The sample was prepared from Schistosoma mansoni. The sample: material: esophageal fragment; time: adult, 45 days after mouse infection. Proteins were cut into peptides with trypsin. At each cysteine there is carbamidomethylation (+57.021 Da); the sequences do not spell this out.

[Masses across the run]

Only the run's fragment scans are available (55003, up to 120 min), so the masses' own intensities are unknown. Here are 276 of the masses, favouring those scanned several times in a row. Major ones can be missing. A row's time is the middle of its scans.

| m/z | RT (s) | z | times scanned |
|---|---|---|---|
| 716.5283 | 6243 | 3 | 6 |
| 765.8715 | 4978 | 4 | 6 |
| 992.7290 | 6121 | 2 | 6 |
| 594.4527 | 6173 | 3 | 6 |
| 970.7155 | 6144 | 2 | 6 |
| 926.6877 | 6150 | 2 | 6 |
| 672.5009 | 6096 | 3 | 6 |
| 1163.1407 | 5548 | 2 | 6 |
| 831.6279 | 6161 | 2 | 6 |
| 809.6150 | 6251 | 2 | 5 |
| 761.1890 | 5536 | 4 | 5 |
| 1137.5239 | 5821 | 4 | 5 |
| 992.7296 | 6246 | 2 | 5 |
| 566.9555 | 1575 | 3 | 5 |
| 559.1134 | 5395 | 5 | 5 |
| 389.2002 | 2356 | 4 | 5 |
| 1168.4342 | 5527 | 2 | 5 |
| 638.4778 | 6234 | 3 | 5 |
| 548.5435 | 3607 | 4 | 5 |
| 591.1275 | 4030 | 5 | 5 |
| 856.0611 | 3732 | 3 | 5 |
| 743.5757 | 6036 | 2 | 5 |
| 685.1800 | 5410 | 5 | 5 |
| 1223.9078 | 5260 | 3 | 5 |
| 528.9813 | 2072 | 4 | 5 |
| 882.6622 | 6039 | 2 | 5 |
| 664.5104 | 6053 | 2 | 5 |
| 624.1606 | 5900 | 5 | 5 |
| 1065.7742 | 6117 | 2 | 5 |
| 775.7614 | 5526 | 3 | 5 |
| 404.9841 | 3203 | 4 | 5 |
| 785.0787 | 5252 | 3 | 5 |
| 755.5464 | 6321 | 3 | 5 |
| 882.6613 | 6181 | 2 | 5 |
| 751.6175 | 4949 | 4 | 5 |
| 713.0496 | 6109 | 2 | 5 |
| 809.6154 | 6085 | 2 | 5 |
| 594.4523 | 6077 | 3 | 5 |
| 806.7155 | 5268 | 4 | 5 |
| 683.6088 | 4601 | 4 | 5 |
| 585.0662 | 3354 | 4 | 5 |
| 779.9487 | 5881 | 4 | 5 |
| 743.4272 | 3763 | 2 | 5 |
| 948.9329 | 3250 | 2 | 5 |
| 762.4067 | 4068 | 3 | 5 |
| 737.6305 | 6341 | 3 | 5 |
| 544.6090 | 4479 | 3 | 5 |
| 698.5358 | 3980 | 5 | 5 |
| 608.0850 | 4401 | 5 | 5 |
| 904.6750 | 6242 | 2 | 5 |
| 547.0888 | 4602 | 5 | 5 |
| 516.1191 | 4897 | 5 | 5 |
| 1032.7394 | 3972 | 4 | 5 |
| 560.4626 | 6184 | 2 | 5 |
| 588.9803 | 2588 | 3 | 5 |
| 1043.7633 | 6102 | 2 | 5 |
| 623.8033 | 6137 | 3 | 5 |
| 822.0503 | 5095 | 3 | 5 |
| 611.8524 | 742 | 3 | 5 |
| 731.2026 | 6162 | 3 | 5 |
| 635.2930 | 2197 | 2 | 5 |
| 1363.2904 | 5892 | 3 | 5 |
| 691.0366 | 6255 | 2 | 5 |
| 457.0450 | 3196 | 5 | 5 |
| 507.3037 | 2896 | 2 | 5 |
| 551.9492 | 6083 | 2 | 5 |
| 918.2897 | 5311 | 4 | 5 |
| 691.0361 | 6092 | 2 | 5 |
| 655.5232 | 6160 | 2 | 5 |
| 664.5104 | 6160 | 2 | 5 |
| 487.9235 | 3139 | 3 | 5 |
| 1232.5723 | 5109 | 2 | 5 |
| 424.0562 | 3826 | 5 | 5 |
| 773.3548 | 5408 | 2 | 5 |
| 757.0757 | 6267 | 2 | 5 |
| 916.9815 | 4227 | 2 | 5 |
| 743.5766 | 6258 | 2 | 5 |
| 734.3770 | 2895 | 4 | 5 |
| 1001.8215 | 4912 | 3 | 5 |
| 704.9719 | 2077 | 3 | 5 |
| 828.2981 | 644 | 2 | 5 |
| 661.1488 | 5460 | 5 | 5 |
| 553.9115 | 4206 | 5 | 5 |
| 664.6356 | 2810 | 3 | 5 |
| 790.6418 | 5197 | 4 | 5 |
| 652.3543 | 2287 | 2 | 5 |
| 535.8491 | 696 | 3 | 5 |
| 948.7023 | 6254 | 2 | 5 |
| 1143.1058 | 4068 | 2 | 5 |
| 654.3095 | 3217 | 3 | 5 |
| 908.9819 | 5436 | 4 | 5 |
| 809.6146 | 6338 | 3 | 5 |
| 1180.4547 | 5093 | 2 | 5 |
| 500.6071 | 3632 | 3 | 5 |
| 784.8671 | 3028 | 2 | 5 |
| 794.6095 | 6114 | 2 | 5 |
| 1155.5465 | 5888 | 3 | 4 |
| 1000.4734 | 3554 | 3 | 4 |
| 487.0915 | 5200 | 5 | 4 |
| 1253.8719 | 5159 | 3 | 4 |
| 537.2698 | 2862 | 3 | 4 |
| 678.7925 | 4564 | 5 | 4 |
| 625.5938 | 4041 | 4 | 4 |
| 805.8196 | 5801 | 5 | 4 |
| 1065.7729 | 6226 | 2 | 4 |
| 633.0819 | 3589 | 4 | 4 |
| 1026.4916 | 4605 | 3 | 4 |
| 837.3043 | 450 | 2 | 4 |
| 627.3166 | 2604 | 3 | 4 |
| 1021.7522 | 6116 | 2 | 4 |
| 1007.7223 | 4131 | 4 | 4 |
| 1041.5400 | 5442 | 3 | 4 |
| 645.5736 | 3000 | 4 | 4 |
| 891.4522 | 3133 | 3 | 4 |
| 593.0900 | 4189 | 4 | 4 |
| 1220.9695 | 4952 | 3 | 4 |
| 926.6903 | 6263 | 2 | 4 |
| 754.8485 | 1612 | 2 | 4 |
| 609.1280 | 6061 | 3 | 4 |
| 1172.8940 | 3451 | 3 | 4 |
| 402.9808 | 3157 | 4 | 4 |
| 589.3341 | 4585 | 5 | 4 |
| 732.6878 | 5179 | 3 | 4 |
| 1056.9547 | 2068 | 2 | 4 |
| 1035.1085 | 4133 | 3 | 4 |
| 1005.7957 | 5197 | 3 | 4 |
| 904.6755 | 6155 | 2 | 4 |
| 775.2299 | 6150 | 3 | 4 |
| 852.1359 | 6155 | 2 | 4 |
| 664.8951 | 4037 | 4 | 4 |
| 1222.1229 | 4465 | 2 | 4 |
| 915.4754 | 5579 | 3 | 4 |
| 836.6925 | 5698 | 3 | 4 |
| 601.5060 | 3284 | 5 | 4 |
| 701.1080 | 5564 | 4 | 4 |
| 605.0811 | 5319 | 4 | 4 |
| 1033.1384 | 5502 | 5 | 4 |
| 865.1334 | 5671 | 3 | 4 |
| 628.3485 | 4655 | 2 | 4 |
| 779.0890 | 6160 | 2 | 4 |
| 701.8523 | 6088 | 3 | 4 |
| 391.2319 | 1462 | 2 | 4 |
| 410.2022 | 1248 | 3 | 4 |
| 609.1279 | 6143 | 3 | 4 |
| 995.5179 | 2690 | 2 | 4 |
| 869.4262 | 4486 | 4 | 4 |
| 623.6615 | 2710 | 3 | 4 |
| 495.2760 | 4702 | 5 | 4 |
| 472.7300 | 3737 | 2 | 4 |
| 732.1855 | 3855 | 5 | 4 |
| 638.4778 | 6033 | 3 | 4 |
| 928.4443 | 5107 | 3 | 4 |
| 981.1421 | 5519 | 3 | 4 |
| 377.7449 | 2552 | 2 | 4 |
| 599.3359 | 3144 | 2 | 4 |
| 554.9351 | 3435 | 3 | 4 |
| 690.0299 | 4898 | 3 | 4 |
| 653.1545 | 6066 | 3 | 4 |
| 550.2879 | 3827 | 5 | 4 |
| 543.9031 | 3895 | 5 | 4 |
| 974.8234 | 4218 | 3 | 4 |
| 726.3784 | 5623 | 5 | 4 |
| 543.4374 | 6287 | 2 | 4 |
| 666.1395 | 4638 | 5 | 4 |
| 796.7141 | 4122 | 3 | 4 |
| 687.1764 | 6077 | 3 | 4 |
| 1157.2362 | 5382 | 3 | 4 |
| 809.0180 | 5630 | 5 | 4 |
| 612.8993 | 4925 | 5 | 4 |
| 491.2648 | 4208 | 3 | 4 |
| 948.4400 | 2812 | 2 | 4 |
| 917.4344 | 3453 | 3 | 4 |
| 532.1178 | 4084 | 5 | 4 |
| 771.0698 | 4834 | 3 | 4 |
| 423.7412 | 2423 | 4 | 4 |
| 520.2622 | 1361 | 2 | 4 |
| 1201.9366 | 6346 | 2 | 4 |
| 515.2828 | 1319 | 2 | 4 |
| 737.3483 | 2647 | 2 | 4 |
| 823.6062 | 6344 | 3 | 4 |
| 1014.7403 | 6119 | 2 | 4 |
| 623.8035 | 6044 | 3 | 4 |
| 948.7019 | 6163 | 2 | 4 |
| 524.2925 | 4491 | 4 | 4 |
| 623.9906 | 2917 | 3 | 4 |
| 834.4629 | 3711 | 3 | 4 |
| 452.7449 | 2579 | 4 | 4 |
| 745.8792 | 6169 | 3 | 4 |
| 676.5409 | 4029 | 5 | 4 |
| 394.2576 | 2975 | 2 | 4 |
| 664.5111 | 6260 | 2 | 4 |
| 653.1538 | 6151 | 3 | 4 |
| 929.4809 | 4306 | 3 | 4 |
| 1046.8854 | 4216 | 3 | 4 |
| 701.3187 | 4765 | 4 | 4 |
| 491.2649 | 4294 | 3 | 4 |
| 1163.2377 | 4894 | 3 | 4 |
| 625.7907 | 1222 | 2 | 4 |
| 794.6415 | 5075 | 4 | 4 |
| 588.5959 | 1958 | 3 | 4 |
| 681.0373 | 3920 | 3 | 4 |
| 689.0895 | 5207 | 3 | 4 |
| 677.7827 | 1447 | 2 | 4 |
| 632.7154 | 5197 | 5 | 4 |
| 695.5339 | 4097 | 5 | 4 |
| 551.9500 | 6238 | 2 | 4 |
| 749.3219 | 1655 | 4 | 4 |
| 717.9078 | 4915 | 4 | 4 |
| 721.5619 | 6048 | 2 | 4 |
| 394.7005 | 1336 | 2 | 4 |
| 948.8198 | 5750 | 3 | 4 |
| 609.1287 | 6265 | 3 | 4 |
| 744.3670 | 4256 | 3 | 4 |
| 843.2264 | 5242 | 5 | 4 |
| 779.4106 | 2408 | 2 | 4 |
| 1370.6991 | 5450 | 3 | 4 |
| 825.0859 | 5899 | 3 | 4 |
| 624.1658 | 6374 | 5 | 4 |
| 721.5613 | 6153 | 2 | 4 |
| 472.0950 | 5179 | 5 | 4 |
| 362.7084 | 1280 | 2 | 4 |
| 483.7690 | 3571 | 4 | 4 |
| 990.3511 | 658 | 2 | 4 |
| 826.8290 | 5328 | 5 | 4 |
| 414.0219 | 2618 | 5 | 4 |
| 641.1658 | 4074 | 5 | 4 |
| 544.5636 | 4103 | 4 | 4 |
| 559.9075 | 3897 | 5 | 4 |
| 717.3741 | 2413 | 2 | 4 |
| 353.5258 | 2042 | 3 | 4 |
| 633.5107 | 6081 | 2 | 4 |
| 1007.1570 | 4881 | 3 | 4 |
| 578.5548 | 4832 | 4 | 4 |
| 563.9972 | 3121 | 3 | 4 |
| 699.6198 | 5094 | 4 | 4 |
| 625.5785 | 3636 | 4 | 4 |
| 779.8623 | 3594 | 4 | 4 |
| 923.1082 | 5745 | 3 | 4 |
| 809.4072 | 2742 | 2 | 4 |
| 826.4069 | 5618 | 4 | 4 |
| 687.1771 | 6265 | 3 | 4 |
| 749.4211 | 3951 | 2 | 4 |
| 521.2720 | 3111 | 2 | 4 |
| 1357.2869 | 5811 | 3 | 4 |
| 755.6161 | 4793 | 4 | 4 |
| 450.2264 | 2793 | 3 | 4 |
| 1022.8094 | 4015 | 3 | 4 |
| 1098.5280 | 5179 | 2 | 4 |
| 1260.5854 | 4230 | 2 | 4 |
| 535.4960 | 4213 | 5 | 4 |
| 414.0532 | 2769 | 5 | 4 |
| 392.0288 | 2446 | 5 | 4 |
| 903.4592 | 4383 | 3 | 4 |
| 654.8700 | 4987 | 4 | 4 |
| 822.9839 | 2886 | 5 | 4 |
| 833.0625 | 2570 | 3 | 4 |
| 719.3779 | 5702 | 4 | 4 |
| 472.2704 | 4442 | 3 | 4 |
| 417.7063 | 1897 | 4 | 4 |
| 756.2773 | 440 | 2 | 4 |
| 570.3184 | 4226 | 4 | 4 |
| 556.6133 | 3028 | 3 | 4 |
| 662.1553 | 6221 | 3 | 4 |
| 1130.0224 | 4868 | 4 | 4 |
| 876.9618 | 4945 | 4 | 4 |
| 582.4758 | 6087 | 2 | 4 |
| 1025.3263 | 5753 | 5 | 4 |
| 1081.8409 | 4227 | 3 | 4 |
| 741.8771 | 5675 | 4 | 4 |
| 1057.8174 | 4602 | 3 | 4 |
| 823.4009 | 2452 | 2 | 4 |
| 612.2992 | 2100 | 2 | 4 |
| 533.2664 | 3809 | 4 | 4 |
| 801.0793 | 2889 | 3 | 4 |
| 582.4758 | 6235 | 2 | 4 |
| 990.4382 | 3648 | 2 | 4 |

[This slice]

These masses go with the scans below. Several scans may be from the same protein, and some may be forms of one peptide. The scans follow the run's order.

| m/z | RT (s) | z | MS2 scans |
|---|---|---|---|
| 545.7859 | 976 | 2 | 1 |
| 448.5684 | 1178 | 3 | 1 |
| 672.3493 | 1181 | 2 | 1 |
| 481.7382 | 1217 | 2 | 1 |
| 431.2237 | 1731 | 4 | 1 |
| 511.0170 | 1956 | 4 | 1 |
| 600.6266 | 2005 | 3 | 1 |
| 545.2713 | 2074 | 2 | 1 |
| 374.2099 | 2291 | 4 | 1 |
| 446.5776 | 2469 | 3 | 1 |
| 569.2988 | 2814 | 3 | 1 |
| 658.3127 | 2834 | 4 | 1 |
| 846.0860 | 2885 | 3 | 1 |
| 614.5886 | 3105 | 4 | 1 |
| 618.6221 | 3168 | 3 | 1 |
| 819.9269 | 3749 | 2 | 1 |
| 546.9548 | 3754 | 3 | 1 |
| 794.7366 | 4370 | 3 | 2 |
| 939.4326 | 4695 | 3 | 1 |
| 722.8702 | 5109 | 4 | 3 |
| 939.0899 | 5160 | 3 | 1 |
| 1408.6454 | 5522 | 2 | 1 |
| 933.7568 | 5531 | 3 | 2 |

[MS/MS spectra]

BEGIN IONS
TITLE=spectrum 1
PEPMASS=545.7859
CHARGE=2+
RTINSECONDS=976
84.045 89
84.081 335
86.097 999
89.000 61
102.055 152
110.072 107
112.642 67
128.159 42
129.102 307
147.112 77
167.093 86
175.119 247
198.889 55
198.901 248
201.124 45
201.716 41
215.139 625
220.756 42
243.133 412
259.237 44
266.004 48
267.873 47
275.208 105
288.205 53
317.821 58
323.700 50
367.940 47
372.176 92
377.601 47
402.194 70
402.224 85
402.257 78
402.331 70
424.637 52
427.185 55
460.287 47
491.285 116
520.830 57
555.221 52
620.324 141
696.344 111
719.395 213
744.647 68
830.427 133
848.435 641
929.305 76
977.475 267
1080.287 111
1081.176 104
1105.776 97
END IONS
Labelled peaks:
y1: 147.112
y2: 275.208
y4: 491.285
y5: 620.324
y6: 719.395
y7: 848.435
y8: 977.475
b2: 243.133
b3: 372.176
y1-H2O: 129.102
y7-H2O: 830.427
a2: 215.139
immonium E-H2O: 84.045
immonium K-NH3: 84.081
immonium L/I: 86.097
immonium E: 102.055
Leading candidate: LEEVESEKK (confidence 0.99)
From: Spectrin alpha chain (A0A5K4F8H0)

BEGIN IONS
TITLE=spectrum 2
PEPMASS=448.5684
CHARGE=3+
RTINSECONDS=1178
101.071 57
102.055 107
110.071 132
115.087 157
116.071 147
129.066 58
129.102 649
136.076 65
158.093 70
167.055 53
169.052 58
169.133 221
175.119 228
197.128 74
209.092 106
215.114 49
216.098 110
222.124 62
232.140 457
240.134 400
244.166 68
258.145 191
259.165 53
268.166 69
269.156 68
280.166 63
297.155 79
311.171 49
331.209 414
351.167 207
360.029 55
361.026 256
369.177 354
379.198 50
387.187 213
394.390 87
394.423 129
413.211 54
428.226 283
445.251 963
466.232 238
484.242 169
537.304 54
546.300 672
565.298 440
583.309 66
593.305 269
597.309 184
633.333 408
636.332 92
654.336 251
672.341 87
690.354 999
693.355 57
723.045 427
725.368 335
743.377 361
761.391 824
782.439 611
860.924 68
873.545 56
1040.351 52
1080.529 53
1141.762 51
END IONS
Labelled peaks:
y1: 175.119
y2: 232.140
y3: 331.209
y4: 445.251
y5: 546.300
y6: 633.333
y7: 690.354
y8: 761.391
b2: 258.145
b3: 387.187
b4: 484.242
b5: 583.309
y1-NH3: 158.093
y2-NH3: 215.114
y4-NH3: 428.226
y7-H2O: 672.341
y8-H2O: 743.377
b2-H2O: 240.134
b3-H2O: 369.177
b4-H2O: 466.232
b5-H2O: 565.298
b6-H2O: 636.332
b7-H2O: 693.355
a1: 102.055
int AG-CO: 101.071
int AG: 129.066
int PV-CO: 169.133
int PV: 197.128
int TN: 216.098
int PVA: 268.166
Leading candidate: EKEPVAGSTNVGR (confidence 0.99)
From: Spectrin alpha chain (A0A5K4F8H0)

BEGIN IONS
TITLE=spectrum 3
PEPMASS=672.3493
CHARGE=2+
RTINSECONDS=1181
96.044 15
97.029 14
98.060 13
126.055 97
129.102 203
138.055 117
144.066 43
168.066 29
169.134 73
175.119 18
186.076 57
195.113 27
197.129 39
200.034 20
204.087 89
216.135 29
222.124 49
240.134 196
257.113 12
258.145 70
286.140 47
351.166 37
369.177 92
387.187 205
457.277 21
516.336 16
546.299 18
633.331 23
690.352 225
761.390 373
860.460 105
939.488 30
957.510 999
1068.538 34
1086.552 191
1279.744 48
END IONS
Same neutral mass as scan 2, in a different charge state and at about the same time. The peaks in common include scan 2's b2, b3, y1, y5, y6, y7 and y8.
Labelled peaks:
y1: 175.119
y5: 546.299
y6: 633.331
y7: 690.352
y8: 761.390
y9: 860.460
y10: 957.510
y11: 1086.552
b2: 258.145
b3: 387.187
y11-H2O: 1068.538
b2-H2O: 240.134
b3-H2O: 369.177
int PV-CO: 169.134
int PV: 197.129
Leading candidate: EKEPVAGSTNVGR (confidence 0.99)
From: Spectrin alpha chain (A0A5K4F8H0)

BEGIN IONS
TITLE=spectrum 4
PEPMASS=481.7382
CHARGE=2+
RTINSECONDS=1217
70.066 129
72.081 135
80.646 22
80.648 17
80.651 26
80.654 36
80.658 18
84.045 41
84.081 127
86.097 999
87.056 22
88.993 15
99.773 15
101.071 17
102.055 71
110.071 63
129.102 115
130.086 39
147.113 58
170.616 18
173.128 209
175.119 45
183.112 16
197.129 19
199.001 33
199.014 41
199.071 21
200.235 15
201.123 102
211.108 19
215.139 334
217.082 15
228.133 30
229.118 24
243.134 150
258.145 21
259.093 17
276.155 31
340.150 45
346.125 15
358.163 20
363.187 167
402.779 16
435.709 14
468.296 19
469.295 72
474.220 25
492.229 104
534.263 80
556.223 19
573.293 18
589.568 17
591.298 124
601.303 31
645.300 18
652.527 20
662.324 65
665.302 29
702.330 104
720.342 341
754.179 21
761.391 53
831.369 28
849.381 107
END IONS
Relative to scan 1, the neutral mass is about 128.10 Da lighter. Recurring here: that scan's b2 and y1. Moved by the same mass: that scan's y4 to 363.187 (y3 here), y5 to 492.229 (y4 here), y6 to 591.298 (y5 here), y7 to 720.342 (y6 here), y8 to 849.381 (y7 here).
Labelled peaks:
y1: 147.113
y2: 276.155
y3: 363.187
y4: 492.229
y5: 591.298
y6: 720.342
y7: 849.381
b2: 243.134
y1-H2O: 129.102
y1-NH3: 130.086
y2-H2O: 258.145
y4-H2O: 474.220
y5-H2O: 573.293
y6-H2O: 702.330
y7-H2O: 831.369
a2: 215.139
int ES-H2O: 199.071
int EV-CO: 201.123
int EV-H2O: 211.108
int ES: 217.082
int EV: 229.118
int EE: 259.093
int EEV-H2O: 340.150
int ESE: 346.125
int EEV: 358.163
immonium V: 72.081
immonium E-H2O: 84.045
immonium K-NH3: 84.081
immonium L/I: 86.097
immonium E: 102.055
Leading candidate: LEEVESEK (confidence 0.99)
From: Spectrin alpha chain (A0A5K4F8H0)

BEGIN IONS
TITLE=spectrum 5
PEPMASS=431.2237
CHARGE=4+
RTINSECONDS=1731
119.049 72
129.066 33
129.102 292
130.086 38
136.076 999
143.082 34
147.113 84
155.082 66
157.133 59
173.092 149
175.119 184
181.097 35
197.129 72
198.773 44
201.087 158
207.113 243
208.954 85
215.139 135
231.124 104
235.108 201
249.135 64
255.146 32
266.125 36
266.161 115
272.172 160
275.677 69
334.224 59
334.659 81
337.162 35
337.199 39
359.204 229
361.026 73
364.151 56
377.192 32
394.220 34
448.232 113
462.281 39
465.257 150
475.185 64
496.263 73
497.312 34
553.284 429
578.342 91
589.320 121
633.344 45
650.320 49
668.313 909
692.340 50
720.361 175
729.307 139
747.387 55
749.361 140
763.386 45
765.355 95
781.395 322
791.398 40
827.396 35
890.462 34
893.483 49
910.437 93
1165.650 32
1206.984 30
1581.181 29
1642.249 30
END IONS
Labelled peaks:
y1: 175.119
y2: 272.172
y3: 359.204
y4: 496.263
y5: 553.284
y6: 668.313
y6²⁺: 334.659
y7: 781.395
y8: 910.437
b2: 266.161
b3: 394.220
b4: 465.257
b5: 578.342
y2-NH3: 255.146
y7-H2O: 763.386
b2-NH3: 249.135
b3-NH3: 377.192
b4-NH3: 448.232
int AE-CO: 173.092
int AE: 201.087
int YA-CO: 207.113
int YA: 235.108
int HQ: 266.125
int HQA: 337.162
int YAE: 364.151
immonium Y: 136.076
Leading candidate: KHQAIYAEIN(+0.98)GHSPR (confidence 0.99)
From: Spectrin alpha chain (A0A5K4F8H0)

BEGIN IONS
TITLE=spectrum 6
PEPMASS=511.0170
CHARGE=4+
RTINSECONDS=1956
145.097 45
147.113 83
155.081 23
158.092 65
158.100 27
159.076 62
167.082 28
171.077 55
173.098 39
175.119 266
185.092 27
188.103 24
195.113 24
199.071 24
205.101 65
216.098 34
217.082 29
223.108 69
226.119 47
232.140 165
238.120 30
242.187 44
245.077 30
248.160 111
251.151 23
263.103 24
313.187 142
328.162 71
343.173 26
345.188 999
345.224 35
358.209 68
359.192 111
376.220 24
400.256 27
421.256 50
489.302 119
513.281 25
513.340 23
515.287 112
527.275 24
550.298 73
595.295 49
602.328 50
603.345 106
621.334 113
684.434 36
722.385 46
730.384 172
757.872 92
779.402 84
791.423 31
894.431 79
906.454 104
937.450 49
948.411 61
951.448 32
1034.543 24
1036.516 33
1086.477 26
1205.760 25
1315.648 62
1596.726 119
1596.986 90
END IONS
Labelled peaks:
y1: 147.113
y2: 248.160
y3: 376.220
y4: 489.302
y5: 603.345
y7: 791.423
y8: 906.454
y9: 1034.543
b2: 242.187
b4: 400.256
b5: 513.340
y3-H2O: 358.209
y3-NH3: 359.192
Leading candidate: LKSALDESYKDSTNLQTK (confidence 0.99)
From: Spectrin alpha chain (A0A5K4F8H0)

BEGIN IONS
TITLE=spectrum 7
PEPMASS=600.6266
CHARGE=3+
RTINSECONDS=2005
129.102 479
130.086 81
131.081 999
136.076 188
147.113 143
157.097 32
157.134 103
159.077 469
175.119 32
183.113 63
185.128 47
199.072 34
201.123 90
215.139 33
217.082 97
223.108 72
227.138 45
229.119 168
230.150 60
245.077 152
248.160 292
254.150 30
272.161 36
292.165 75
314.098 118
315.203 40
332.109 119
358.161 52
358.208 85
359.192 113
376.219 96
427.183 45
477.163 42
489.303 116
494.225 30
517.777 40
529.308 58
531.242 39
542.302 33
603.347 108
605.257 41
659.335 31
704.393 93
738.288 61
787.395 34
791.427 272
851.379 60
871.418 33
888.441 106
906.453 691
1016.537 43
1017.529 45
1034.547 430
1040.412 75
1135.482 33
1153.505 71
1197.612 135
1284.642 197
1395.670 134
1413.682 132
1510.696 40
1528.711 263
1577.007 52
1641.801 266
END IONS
Compared with scan 6, the neutral mass is about 241.18 Da lighter. Recurring here: scan 6's y1, y2, y3, y4, y5, y7, y8 and y9. Shifted by that mass: that scan's b4 to 159.077 (b2 here), b5 to 272.161 (b3 here).
Labelled peaks:
y1: 147.113
y2: 248.160
y3: 376.219
y4: 489.303
y5: 603.347
y6: 704.393
y7: 791.427
y8: 906.453
y9: 1034.547
y9²⁺: 517.777
y10: 1197.612
y11: 1284.642
y12: 1413.682
y13: 1528.711
y14: 1641.801
b2: 159.077
b3: 272.161
y1-H2O: 129.102
y1-NH3: 130.086
y2-H2O: 230.150
y3-H2O: 358.208
y3-NH3: 359.192
y8-H2O: 888.441
y9-H2O: 1016.537
y9-NH3: 1017.529
y12-H2O: 1395.670
y13-H2O: 1510.696
b3-H2O: 254.150
a2: 131.081
int AL-CO: 157.134
int AL: 185.128
int ES-H2O: 199.072
int LD-CO: 201.123
int ES: 217.082
int LD: 229.119
int DE: 245.077
int YK: 292.165
int DES-H2O: 314.098
int DES: 332.109
int LDE: 358.161
int SYKD: 494.225
immonium Y: 136.076
Leading candidate: SALDESYKDSTNLQTK (confidence 0.99)
From: Spectrin alpha chain (A0A5K4F8H0)

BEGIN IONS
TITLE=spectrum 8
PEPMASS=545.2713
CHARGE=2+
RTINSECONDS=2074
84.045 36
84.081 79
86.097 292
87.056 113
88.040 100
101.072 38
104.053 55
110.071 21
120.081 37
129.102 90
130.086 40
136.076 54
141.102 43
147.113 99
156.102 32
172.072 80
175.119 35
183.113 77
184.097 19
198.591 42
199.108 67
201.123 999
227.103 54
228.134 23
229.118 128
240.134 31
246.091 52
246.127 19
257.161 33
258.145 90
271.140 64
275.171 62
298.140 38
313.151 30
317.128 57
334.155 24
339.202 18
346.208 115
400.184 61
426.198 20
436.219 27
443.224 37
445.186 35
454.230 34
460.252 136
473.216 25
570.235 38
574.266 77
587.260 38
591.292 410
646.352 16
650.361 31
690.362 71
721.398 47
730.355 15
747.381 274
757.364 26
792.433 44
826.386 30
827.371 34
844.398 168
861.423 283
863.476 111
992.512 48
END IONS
Labelled peaks:
y1: 147.113
y2: 275.171
y3: 346.208
y4: 460.252
y5: 591.292
y6: 690.362
y7: 747.381
y8: 861.423
b2: 229.118
b4: 400.184
y1-H2O: 129.102
y1-NH3: 130.086
y2-H2O: 257.161
y2-NH3: 258.145
y4-NH3: 443.224
y5-NH3: 574.266
y7-NH3: 730.355
y8-NH3: 844.398
a1: 88.040
a2: 201.123
int NG: 172.072
int LN: 228.134
int MN: 246.091
int NGV: 271.140
int MNA: 317.128
int MNAQ: 445.186
immonium Q-NH3: 84.045
immonium K-NH3: 84.081
immonium L/I: 86.097
immonium N: 87.056
immonium Q: 101.072
immonium M: 104.053
Leading candidate: DLNGVMNAQK (confidence 0.99)
From: Spectrin alpha chain (A0A5K4F8H0)

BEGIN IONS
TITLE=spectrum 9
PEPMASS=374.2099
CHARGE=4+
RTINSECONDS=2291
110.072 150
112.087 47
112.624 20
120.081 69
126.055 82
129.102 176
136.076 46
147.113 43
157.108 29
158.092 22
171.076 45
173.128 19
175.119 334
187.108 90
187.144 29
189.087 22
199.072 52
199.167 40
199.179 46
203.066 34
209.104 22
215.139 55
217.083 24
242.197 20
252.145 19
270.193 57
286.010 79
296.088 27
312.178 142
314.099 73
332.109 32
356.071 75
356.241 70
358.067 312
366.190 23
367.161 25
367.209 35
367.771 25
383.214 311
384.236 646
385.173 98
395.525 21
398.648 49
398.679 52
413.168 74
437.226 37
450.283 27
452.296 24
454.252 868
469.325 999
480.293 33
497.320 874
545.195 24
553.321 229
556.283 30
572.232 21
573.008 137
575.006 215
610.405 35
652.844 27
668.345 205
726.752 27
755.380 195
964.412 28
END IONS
Labelled peaks:
y1: 175.119
y2: 312.178
y3: 383.214
y4: 454.252
y5: 553.321
y6: 668.345
y7: 755.380
b2: 270.193
b3: 384.236
b4: 497.320
b5: 610.405
y1-H2O: 157.108
y1-NH3: 158.092
y3-NH3: 366.190
y4-NH3: 437.226
b3-NH3: 367.209
b4-NH3: 480.293
a2: 242.197
a3: 356.241
a4: 469.325
int ES-CO: 189.087
int ES-H2O: 199.072
int SD: 203.066
int AH: 209.104
int ES: 217.083
int ESD-H2O: 314.099
int ESD: 332.109
immonium H: 110.072
immonium R-NH3: 112.087
Leading candidate: RLNLLESDVAAHR (confidence 0.99)
From: Spectrin alpha chain (A0A5K4F8H0)

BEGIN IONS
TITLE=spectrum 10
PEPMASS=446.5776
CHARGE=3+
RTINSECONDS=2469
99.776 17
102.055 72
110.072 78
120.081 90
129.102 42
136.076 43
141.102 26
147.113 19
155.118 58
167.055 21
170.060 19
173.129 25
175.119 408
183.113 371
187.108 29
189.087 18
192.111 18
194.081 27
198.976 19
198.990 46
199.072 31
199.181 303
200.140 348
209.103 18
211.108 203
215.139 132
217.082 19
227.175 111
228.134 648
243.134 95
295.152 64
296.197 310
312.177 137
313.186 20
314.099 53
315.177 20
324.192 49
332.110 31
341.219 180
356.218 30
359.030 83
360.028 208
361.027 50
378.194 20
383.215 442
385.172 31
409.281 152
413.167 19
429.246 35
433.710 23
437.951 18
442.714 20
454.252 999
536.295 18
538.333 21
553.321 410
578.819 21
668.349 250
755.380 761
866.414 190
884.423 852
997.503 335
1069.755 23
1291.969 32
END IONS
Relative to scan 9, this peptide measures about 156.10 Da lighter. The peaks in common include that scan's y1, y2, y3, y4, y5, y6 and y7. Moved by the same mass: scan 9's b3 to 228.134 (b2 here), b4 to 341.219 (b3 here).
Labelled peaks:
y1: 175.119
y2: 312.177
y3: 383.215
y3²⁺: 192.111
y4: 454.252
y5: 553.321
y6: 668.349
y7: 755.380
y7²⁺: 378.194
y8: 884.423
y8²⁺: 442.714
y9: 997.503
b2: 228.134
b3: 341.219
y2-NH3: 295.152
y5-NH3: 536.295
y8-H2O: 866.414
y8-H2O²⁺: 433.710
b2-NH3: 211.108
b3-NH3: 324.192
a2: 200.140
int ES-CO: 189.087
int ES-H2O: 199.072
int LL-CO: 199.181
int AH: 209.103
int LE-CO: 215.139
int ES: 217.082
int LL: 227.175
int LE: 243.134
int ESD-H2O: 314.099
int ESD: 332.110
int LLE: 356.218
immonium E: 102.055
immonium H: 110.072
Leading candidate: LNLLESDVAAHR (confidence 0.99)
From: Spectrin alpha chain (A0A5K4F8H0)

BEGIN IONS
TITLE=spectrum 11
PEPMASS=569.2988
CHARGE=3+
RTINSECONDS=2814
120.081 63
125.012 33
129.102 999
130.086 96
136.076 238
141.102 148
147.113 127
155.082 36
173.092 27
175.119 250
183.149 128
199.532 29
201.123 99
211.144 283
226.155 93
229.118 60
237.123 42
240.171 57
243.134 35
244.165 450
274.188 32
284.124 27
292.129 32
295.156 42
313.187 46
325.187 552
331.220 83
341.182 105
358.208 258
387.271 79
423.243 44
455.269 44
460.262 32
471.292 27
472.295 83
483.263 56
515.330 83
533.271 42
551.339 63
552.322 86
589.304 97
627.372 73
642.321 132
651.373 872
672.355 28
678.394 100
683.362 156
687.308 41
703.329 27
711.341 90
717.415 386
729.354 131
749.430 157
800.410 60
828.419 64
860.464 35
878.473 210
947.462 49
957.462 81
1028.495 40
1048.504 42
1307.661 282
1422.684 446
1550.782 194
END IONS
Labelled peaks:
y1: 175.119
y2: 274.188
y3: 387.271
y4: 515.330
y5: 678.394
y6: 749.430
y7: 878.473
y11: 1307.661
b5: 642.321
b6: 729.354
b7: 828.419
b8: 957.462
b9: 1028.495
y7-H2O: 860.464
b6-H2O: 711.341
immonium Y: 136.076
Leading candidate: ERLQDSVEAYQLVR (confidence 0.99)
From: Spectrin alpha chain (A0A5K4F8H0)

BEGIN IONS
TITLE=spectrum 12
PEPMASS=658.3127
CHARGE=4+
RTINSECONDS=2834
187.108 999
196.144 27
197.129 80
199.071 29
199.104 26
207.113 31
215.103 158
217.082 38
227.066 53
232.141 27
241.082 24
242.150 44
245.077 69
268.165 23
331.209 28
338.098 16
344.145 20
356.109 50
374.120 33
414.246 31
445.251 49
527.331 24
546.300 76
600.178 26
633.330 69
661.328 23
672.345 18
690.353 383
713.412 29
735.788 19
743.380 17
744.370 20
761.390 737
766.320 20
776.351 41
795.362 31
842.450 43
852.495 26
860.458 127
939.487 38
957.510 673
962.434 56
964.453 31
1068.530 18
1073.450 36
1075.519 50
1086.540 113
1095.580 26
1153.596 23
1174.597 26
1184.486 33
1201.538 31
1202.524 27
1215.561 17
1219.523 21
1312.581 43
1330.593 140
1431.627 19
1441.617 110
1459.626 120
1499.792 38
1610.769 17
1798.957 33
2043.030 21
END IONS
Against scan 3, this peptide measures about 1286.54 Da heavier. The peaks in common include that scan's y5, y6, y7, y8, y9 and y10.
Labelled peaks:
y2: 232.141
y3: 331.209
y4: 445.251
y5: 546.300
y6: 633.330
y7: 690.353
y8: 761.390
y9: 860.458
y10: 957.510
y13²⁺: 672.345
y14: 1499.792
y16: 1798.957
y18: 2043.030
b2: 215.103
b3: 344.145
y8-H2O: 743.380
y8-NH3: 744.370
y9-H2O: 842.450
b16-NH3²⁺: 962.434
a2: 187.108
int PV: 197.129
int ED-CO: 217.082
int ED-H2O: 227.066
int ED: 245.077
int PVA: 268.165
int EDE-H2O: 356.109
int EDE: 374.120
int REK: 414.246
int IREK: 527.331
Leading candidate: DVEDEEDWIREKEPVAGSTNVGR (confidence 0.99)
From: Spectrin alpha chain (A0A5K4F8H0)

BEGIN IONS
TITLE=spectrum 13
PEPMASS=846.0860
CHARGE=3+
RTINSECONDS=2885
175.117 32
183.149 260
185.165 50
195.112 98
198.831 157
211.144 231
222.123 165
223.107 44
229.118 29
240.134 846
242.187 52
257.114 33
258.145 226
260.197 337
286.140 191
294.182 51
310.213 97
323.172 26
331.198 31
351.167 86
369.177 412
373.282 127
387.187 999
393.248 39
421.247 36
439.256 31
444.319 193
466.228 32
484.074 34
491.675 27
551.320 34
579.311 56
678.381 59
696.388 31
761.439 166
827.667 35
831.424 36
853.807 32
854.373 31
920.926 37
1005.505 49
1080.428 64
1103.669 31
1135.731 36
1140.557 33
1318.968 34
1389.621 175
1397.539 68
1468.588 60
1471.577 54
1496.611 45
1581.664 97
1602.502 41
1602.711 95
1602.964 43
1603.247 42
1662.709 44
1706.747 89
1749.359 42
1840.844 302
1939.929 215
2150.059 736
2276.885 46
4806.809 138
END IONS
Labelled peaks:
y2: 260.197
y3: 373.282
y4: 444.319
y7: 761.439
y9: 1005.505
y17: 1840.844
y17²⁺: 920.926
y18: 1939.929
y20: 2150.059
b2: 258.145
b3: 387.187
b6: 696.388
y2-H2O: 242.187
b2-H2O: 240.134
b3-H2O: 369.177
b4-H2O: 466.228
b5-H2O: 579.311
b6-H2O: 678.381
int PL-CO: 183.149
int PL: 211.144
int PLV: 310.213
int EPLV: 439.256
Leading candidate: EKEPLVGSSEFGRDEDSTEALLK (confidence 0.90)
From: Spectrin alpha chain (A0A5K4F8H0)

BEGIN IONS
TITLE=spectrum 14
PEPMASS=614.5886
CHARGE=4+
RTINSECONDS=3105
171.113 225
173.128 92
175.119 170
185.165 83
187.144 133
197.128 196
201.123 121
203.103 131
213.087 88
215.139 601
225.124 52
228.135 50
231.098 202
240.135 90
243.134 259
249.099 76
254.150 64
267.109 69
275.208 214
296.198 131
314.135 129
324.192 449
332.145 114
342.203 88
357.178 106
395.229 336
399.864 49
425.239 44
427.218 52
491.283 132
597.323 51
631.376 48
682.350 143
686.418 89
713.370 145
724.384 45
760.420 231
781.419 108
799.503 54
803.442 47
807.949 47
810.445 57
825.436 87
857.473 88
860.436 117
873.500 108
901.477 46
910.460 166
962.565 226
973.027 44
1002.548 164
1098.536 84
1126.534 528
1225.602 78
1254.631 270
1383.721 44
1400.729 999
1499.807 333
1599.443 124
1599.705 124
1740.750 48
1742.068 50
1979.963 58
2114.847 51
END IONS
Labelled peaks:
y2: 275.208
y4: 491.283
y12: 1400.729
y13: 1499.807
y15²⁺: 857.473
b2: 243.134
b3: 342.203
y12-NH3: 1383.721
b2-H2O: 225.124
b3-H2O: 324.192
b4-H2O: 395.229
b7-H2O: 724.384
b8-H2O: 825.436
a2: 215.139
int VPG: 254.150
int TET-H2O: 314.135
int TET: 332.145
int PGRLEE: 682.350
Leading candidate: ELVAVTETIVPGRLEEVESEKK (confidence 0.90)
From: Spectrin alpha chain (A0A5K4F8H0)

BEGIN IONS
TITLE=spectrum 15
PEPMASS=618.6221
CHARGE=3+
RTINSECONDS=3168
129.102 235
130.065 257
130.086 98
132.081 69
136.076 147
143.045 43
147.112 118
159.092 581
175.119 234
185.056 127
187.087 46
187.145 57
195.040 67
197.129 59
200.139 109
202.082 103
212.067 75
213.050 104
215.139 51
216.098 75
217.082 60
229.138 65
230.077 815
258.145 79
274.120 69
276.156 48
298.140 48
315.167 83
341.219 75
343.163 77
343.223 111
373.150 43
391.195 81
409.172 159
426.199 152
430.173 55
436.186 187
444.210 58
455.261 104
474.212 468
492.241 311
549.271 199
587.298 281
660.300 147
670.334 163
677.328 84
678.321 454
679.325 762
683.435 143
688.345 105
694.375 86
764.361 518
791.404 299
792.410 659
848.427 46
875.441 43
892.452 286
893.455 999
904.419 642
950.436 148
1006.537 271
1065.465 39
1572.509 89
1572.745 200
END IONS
Labelled peaks:
y1: 147.112
y2: 276.156
y3: 436.186
y4: 549.271
y5: 677.328
y6: 764.361
y7: 950.436
y8: 1065.465
b4: 474.212
b5: 587.298
b6: 688.345
b8: 904.419
y1-H2O: 129.102
y1-NH3: 130.086
y2-H2O: 258.145
y5-NH3: 660.300
b6-H2O: 670.334
immonium W: 159.092
Leading candidate: RMADLTTDWSQLCEK (confidence 0.99)
From: Spectrin alpha chain (A0A5K4F8H0)
Probably mixed in: DNLTLWTSER/2 at m/z 617.81, with y1 175.119, b2 230.077, b3 343.163, y3 391.195, b4 444.210, y4 492.241, y5 678.321, y6 791.404, y7 892.452

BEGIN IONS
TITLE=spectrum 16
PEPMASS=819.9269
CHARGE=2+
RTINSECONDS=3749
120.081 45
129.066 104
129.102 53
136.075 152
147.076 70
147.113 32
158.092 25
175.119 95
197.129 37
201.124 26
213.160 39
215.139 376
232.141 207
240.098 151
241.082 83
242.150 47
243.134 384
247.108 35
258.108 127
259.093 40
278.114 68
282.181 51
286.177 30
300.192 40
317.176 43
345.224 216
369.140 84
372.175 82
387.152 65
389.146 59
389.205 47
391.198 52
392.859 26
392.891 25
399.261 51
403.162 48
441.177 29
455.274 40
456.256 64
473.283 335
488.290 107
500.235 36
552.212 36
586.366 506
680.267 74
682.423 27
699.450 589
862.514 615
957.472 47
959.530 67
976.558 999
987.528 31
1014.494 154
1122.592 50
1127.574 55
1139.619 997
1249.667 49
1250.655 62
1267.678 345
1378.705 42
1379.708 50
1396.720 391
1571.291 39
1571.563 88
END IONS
Labelled peaks:
y1: 175.119
y2: 232.141
y3: 345.224
y4: 473.283
y5: 586.366
y6: 699.450
y7: 862.514
y8: 976.558
y9: 1139.619
y10: 1267.678
y11: 1396.720
b2: 243.134
b3: 372.175
b4: 500.235
y1-NH3: 158.092
y4-H2O: 455.274
y4-NH3: 456.256
y6-NH3: 682.423
y8-NH3: 959.530
y9-NH3: 1122.592
y10-NH3: 1250.655
y11-H2O: 1378.705
a2: 215.139
int EQ-H2O: 240.098
int EE-H2O: 241.082
int LQ: 242.150
int EQ: 258.108
int EE: 259.093
int YN: 278.114
int EEQ-H2O: 369.140
int EEQ: 387.152
int NYL: 391.198
int YNY: 441.177
immonium Y: 136.075
y11-H2O M+1: 1379.708
Leading candidate: LEEQYNYLLQLGR (confidence 0.99)
From: Spectrin alpha chain (A0A5K4F8H0)
Probably mixed in: ISVVILGPGDEAPIMK/2 at m/z 819.97, with y1 147.113, b2 201.124, b3 300.192, b4 399.261, y4 488.290, y9 957.472, y10 1014.494, y11 1127.574

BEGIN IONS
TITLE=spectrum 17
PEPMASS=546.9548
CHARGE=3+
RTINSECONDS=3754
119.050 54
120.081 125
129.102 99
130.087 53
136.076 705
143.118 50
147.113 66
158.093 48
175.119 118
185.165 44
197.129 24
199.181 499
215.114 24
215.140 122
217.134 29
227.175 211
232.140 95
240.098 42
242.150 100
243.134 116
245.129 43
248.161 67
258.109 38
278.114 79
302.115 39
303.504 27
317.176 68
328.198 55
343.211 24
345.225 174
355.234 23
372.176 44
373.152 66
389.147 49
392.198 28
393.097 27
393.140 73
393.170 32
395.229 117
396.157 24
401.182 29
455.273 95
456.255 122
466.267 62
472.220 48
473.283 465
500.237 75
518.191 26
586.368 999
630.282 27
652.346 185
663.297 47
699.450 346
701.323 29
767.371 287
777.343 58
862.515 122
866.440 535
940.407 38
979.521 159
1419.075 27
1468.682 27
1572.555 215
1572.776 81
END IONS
Same neutral mass as scan 16, at another charge and at about the same time. Recurring here: that scan's b4, y1, y2, y3, y4, y5, y6 and y7.
Labelled peaks:
y1: 175.119
y2: 232.140
y3: 345.225
y4: 473.283
y5: 586.368
y6: 699.450
y7: 862.515
b2: 243.134
b3: 372.176
b4: 500.237
b5: 663.297
b6: 777.343
b7: 940.407
y1-NH3: 158.093
y2-NH3: 215.114
y3-NH3: 328.198
y4-H2O: 455.273
y4-NH3: 456.255
a2: 215.140
int EQ-H2O: 240.098
int LQ: 242.150
int EQ: 258.109
int YN: 278.114
int LLQ: 355.234
immonium Y: 136.076
Leading candidate: LEEQYNYLLQLGR (confidence 0.99)
From: Spectrin alpha chain (A0A5K4F8H0)
Probably mixed in: ILVDWAFTK/2 at m/z 546.81, with y1 147.113, b2 227.175, y2 248.161, y3 395.229, y4 466.267, y5 652.346, y6 767.371, y7 866.440, y8 979.521

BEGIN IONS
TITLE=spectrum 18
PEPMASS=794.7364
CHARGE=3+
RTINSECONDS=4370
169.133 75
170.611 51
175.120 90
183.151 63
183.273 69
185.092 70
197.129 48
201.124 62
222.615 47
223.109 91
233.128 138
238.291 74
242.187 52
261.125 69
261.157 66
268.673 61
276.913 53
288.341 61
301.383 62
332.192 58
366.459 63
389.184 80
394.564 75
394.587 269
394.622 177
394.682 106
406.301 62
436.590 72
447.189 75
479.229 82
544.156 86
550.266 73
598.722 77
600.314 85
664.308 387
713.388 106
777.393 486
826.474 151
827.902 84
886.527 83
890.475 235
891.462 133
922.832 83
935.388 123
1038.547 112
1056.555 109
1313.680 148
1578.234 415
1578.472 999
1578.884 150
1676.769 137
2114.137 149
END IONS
Labelled peaks:
y2: 261.157
y3: 332.192
y4: 479.229
y5: 550.266
y6: 664.308
y7: 777.393
y8: 890.475
b2: 242.187
b7: 826.474
b9: 1056.555
y6-CH4SO: 600.314
b3-H2O²⁺: 169.133
b9-H2O: 1038.547
Leading candidate: LKIDQLDETWSYLINAM(+15.99)ANK (confidence 0.99)
From: Spectrin alpha chain (A0A5K4F8H0)

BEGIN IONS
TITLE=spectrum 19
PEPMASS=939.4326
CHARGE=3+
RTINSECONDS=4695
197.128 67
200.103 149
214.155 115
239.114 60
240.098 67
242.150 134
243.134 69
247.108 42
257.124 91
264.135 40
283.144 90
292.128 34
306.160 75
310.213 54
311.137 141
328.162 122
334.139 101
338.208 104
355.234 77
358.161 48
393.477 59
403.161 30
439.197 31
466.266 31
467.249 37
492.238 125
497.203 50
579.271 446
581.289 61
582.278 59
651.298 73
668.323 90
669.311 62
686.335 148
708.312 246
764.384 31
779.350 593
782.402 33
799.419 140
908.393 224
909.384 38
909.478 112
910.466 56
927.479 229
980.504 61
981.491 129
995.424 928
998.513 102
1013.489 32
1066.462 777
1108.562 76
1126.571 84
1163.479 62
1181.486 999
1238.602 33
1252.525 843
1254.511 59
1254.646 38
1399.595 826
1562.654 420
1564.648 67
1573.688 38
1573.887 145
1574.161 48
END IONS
Labelled peaks:
y2: 306.160
y3: 492.238
y4: 579.271
y5: 708.312
y6: 779.350
y7: 908.393
y8: 995.424
y9: 1066.462
y10: 1181.486
y11: 1252.525
y12: 1399.595
y13: 1562.654
b2: 242.150
b3: 355.234
b6: 686.335
b7: 799.419
b8: 927.479
b9: 998.513
b10: 1126.571
y10-H2O: 1163.479
b3-NH3: 338.208
b4-H2O: 466.266
b4-NH3: 467.249
b5-H2O: 581.289
b5-NH3: 582.278
b6-H2O: 668.323
b6-NH3: 669.311
b9-H2O: 980.504
b9-NH3: 981.491
b10-H2O: 1108.562
a2: 214.155
int QA: 200.103
int LE: 243.134
int QQ: 257.124
int QY-CO: 264.135
int YF-CO: 283.144
int QY: 292.128
int YF: 311.137
int QAQ: 328.162
int FAD: 334.139
int LED: 358.161
int ESW: 403.161
int QYF: 439.197
int YFAD: 497.203
Leading candidate: QLLEDSLQAQQYFADASEAESWMR (confidence 0.99)
From: Spectrin alpha chain (A0A5K4F8H0)

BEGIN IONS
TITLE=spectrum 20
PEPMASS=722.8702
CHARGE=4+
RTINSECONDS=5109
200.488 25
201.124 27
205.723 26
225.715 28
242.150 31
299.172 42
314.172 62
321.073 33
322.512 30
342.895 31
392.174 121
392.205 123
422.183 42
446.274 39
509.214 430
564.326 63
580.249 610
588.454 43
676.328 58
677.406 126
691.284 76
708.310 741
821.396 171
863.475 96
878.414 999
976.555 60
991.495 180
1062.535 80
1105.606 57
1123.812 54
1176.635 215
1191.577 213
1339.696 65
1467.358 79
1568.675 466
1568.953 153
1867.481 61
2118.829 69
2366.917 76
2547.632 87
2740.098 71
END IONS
Labelled peaks:
y3: 422.183
y4: 509.214
y5: 580.249
y6: 708.310
y7: 821.396
y8: 878.414
y9: 991.495
y10: 1062.535
y11: 1191.577
b5: 564.326
b6: 677.406
b8: 863.475
b9: 976.555
b10: 1105.606
b11: 1176.635
b12: 1339.696
y6-NH3: 691.284
int IQ: 242.150
int NAL: 299.172
int IEA: 314.172
Leading candidate: KHNALLADIEAYGSTIEALGIQASSCR (confidence 0.99)
From: Spectrin alpha chain (A0A5K4F8H0)

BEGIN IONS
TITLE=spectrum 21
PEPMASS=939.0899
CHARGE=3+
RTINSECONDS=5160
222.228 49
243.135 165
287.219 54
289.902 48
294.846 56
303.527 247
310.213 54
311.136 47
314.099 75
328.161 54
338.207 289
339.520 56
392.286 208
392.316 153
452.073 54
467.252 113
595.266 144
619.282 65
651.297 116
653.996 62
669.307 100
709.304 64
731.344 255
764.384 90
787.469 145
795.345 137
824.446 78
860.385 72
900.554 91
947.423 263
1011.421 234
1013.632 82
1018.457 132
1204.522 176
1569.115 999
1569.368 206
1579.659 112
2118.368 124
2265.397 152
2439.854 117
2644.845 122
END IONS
Labelled peaks:
y4: 595.266
y6: 795.345
y8: 1011.421
b3: 338.207
b4: 467.252
b6: 669.307
y6-CH4SO: 731.344
y7-CH4SO: 860.385
y8-CH4SO: 947.423
y9-CH4SO: 1018.457
y11-CH4SO: 1204.522
b6-H2O: 651.297
b7-H2O: 764.384
a3: 310.213
int QAQ: 328.161
Leading candidate: (-17.03)-QLLEDSLQAQQYFADASEAESWM(+15.99)R (confidence 0.90)
From: Spectrin alpha chain (A0A5K4F8H0)

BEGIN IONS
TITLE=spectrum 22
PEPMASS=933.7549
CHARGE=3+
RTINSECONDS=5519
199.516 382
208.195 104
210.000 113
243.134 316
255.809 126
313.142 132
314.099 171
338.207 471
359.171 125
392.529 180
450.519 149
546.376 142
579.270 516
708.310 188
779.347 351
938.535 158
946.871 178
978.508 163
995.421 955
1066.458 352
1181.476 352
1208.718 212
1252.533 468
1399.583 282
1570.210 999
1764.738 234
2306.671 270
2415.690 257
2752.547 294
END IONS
Compared with scan 21, this peptide measures about 16.00 Da lighter. Shared peaks include that scan's b3. Shifted by that mass: scan 21's y4 to 579.270, y6 to 779.347, y8 to 995.421.
Labelled peaks:
y4: 579.270
y5: 708.310
y6: 779.347
y8: 995.421
y9: 1066.458
y10: 1181.476
y11: 1252.533
y12: 1399.583
b3: 338.207
int LE: 243.134
Leading candidate: (-17.03)-QLLEDSLQAQQYFADASEAESWMR (confidence 0.90)
From: Spectrin alpha chain (A0A5K4F8H0)

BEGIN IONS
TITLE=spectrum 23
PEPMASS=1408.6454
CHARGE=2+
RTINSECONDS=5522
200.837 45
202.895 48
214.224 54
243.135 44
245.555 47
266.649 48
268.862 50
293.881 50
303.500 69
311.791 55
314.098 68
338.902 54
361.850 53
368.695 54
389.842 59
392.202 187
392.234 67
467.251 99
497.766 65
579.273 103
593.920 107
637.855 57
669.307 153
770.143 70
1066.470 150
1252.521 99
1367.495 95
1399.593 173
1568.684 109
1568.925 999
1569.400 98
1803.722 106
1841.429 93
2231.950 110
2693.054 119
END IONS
Same neutral mass as scan 19, at another charge, but 14 min later. Shared peaks include scan 19's y4, y9, y11 and y12.
Labelled peaks:
y4: 579.273
y9: 1066.470
y11: 1252.521
y12: 1399.593
b4-NH3: 467.251
b6-NH3: 669.307
Leading candidate: QLLEDSLQAQQYFADASEAESWMR (confidence 0.60)
From: Spectrin alpha chain (A0A5K4F8H0), if the peptide is right

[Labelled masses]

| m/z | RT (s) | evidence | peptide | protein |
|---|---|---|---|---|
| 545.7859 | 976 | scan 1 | LEEVESEKK | Spectrin alpha chain (A0A5K4F8H0) |
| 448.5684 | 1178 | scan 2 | EKEPVAGSTNVGR | Spectrin alpha chain (A0A5K4F8H0) |
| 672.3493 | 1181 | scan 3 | EKEPVAGSTNVGR | Spectrin alpha chain (A0A5K4F8H0) |
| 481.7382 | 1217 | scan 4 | LEEVESEK | Spectrin alpha chain (A0A5K4F8H0) |
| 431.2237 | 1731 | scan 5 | KHQAIYAEIN(+0.98)GHSPR | Spectrin alpha chain (A0A5K4F8H0) |
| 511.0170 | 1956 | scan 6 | LKSALDESYKDSTNLQTK | Spectrin alpha chain (A0A5K4F8H0) |
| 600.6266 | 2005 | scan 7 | SALDESYKDSTNLQTK | Spectrin alpha chain (A0A5K4F8H0) |
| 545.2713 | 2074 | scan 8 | DLNGVMNAQK | Spectrin alpha chain (A0A5K4F8H0) |
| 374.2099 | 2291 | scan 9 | RLNLLESDVAAHR | Spectrin alpha chain (A0A5K4F8H0) |
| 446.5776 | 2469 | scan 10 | LNLLESDVAAHR | Spectrin alpha chain (A0A5K4F8H0) |
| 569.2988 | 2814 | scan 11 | ERLQDSVEAYQLVR | Spectrin alpha chain (A0A5K4F8H0) |
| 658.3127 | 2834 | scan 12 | DVEDEEDWIREKEPVAGSTNVGR | Spectrin alpha chain (A0A5K4F8H0) |
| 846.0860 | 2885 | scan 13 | EKEPLVGSSEFGRDEDSTEALLK | Spectrin alpha chain (A0A5K4F8H0) |
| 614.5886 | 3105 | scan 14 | ELVAVTETIVPGRLEEVESEKK | Spectrin alpha chain (A0A5K4F8H0) |
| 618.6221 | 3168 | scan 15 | RMADLTTDWSQLCEK | Spectrin alpha chain (A0A5K4F8H0) |
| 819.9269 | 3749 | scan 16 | LEEQYNYLLQLGR | Spectrin alpha chain (A0A5K4F8H0) |
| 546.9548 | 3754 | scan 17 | LEEQYNYLLQLGR | Spectrin alpha chain (A0A5K4F8H0) |
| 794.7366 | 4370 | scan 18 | LKIDQLDETWSYLINAM(+15.99)ANK | Spectrin alpha chain (A0A5K4F8H0) |
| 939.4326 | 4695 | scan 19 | QLLEDSLQAQQYFADASEAESWMR | Spectrin alpha chain (A0A5K4F8H0) |
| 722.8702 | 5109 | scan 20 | KHNALLADIEAYGSTIEALGIQASSCR | Spectrin alpha chain (A0A5K4F8H0) |
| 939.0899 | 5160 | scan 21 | (-17.03)-QLLEDSLQAQQYFADASEAESWM(+15.99)R | Spectrin alpha chain (A0A5K4F8H0) |
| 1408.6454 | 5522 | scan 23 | QLLEDSLQAQQYFADASEAESWMR (uncertain) | Spectrin alpha chain (A0A5K4F8H0), if the peptide is right |
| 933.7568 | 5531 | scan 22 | (-17.03)-QLLEDSLQAQQYFADASEAESWMR | Spectrin alpha chain (A0A5K4F8H0) |

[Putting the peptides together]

- Scans 1, 2, 3, 4, 5, 6, 7, 8, 9, 10, 11, 12, 13, 14, 15, 16, 17, 18, 19, 20, 21 and 22: 18 peptides of Spectrin alpha chain (A0A5K4F8H0). These scans cover residues 595-612, 653-672, 711-733, 794-816, 827-841, 866-880, 886-959, 1050-1062, 1066-1079 and 1092-1113 of its 2413 residues. Scan 23 may belong here too.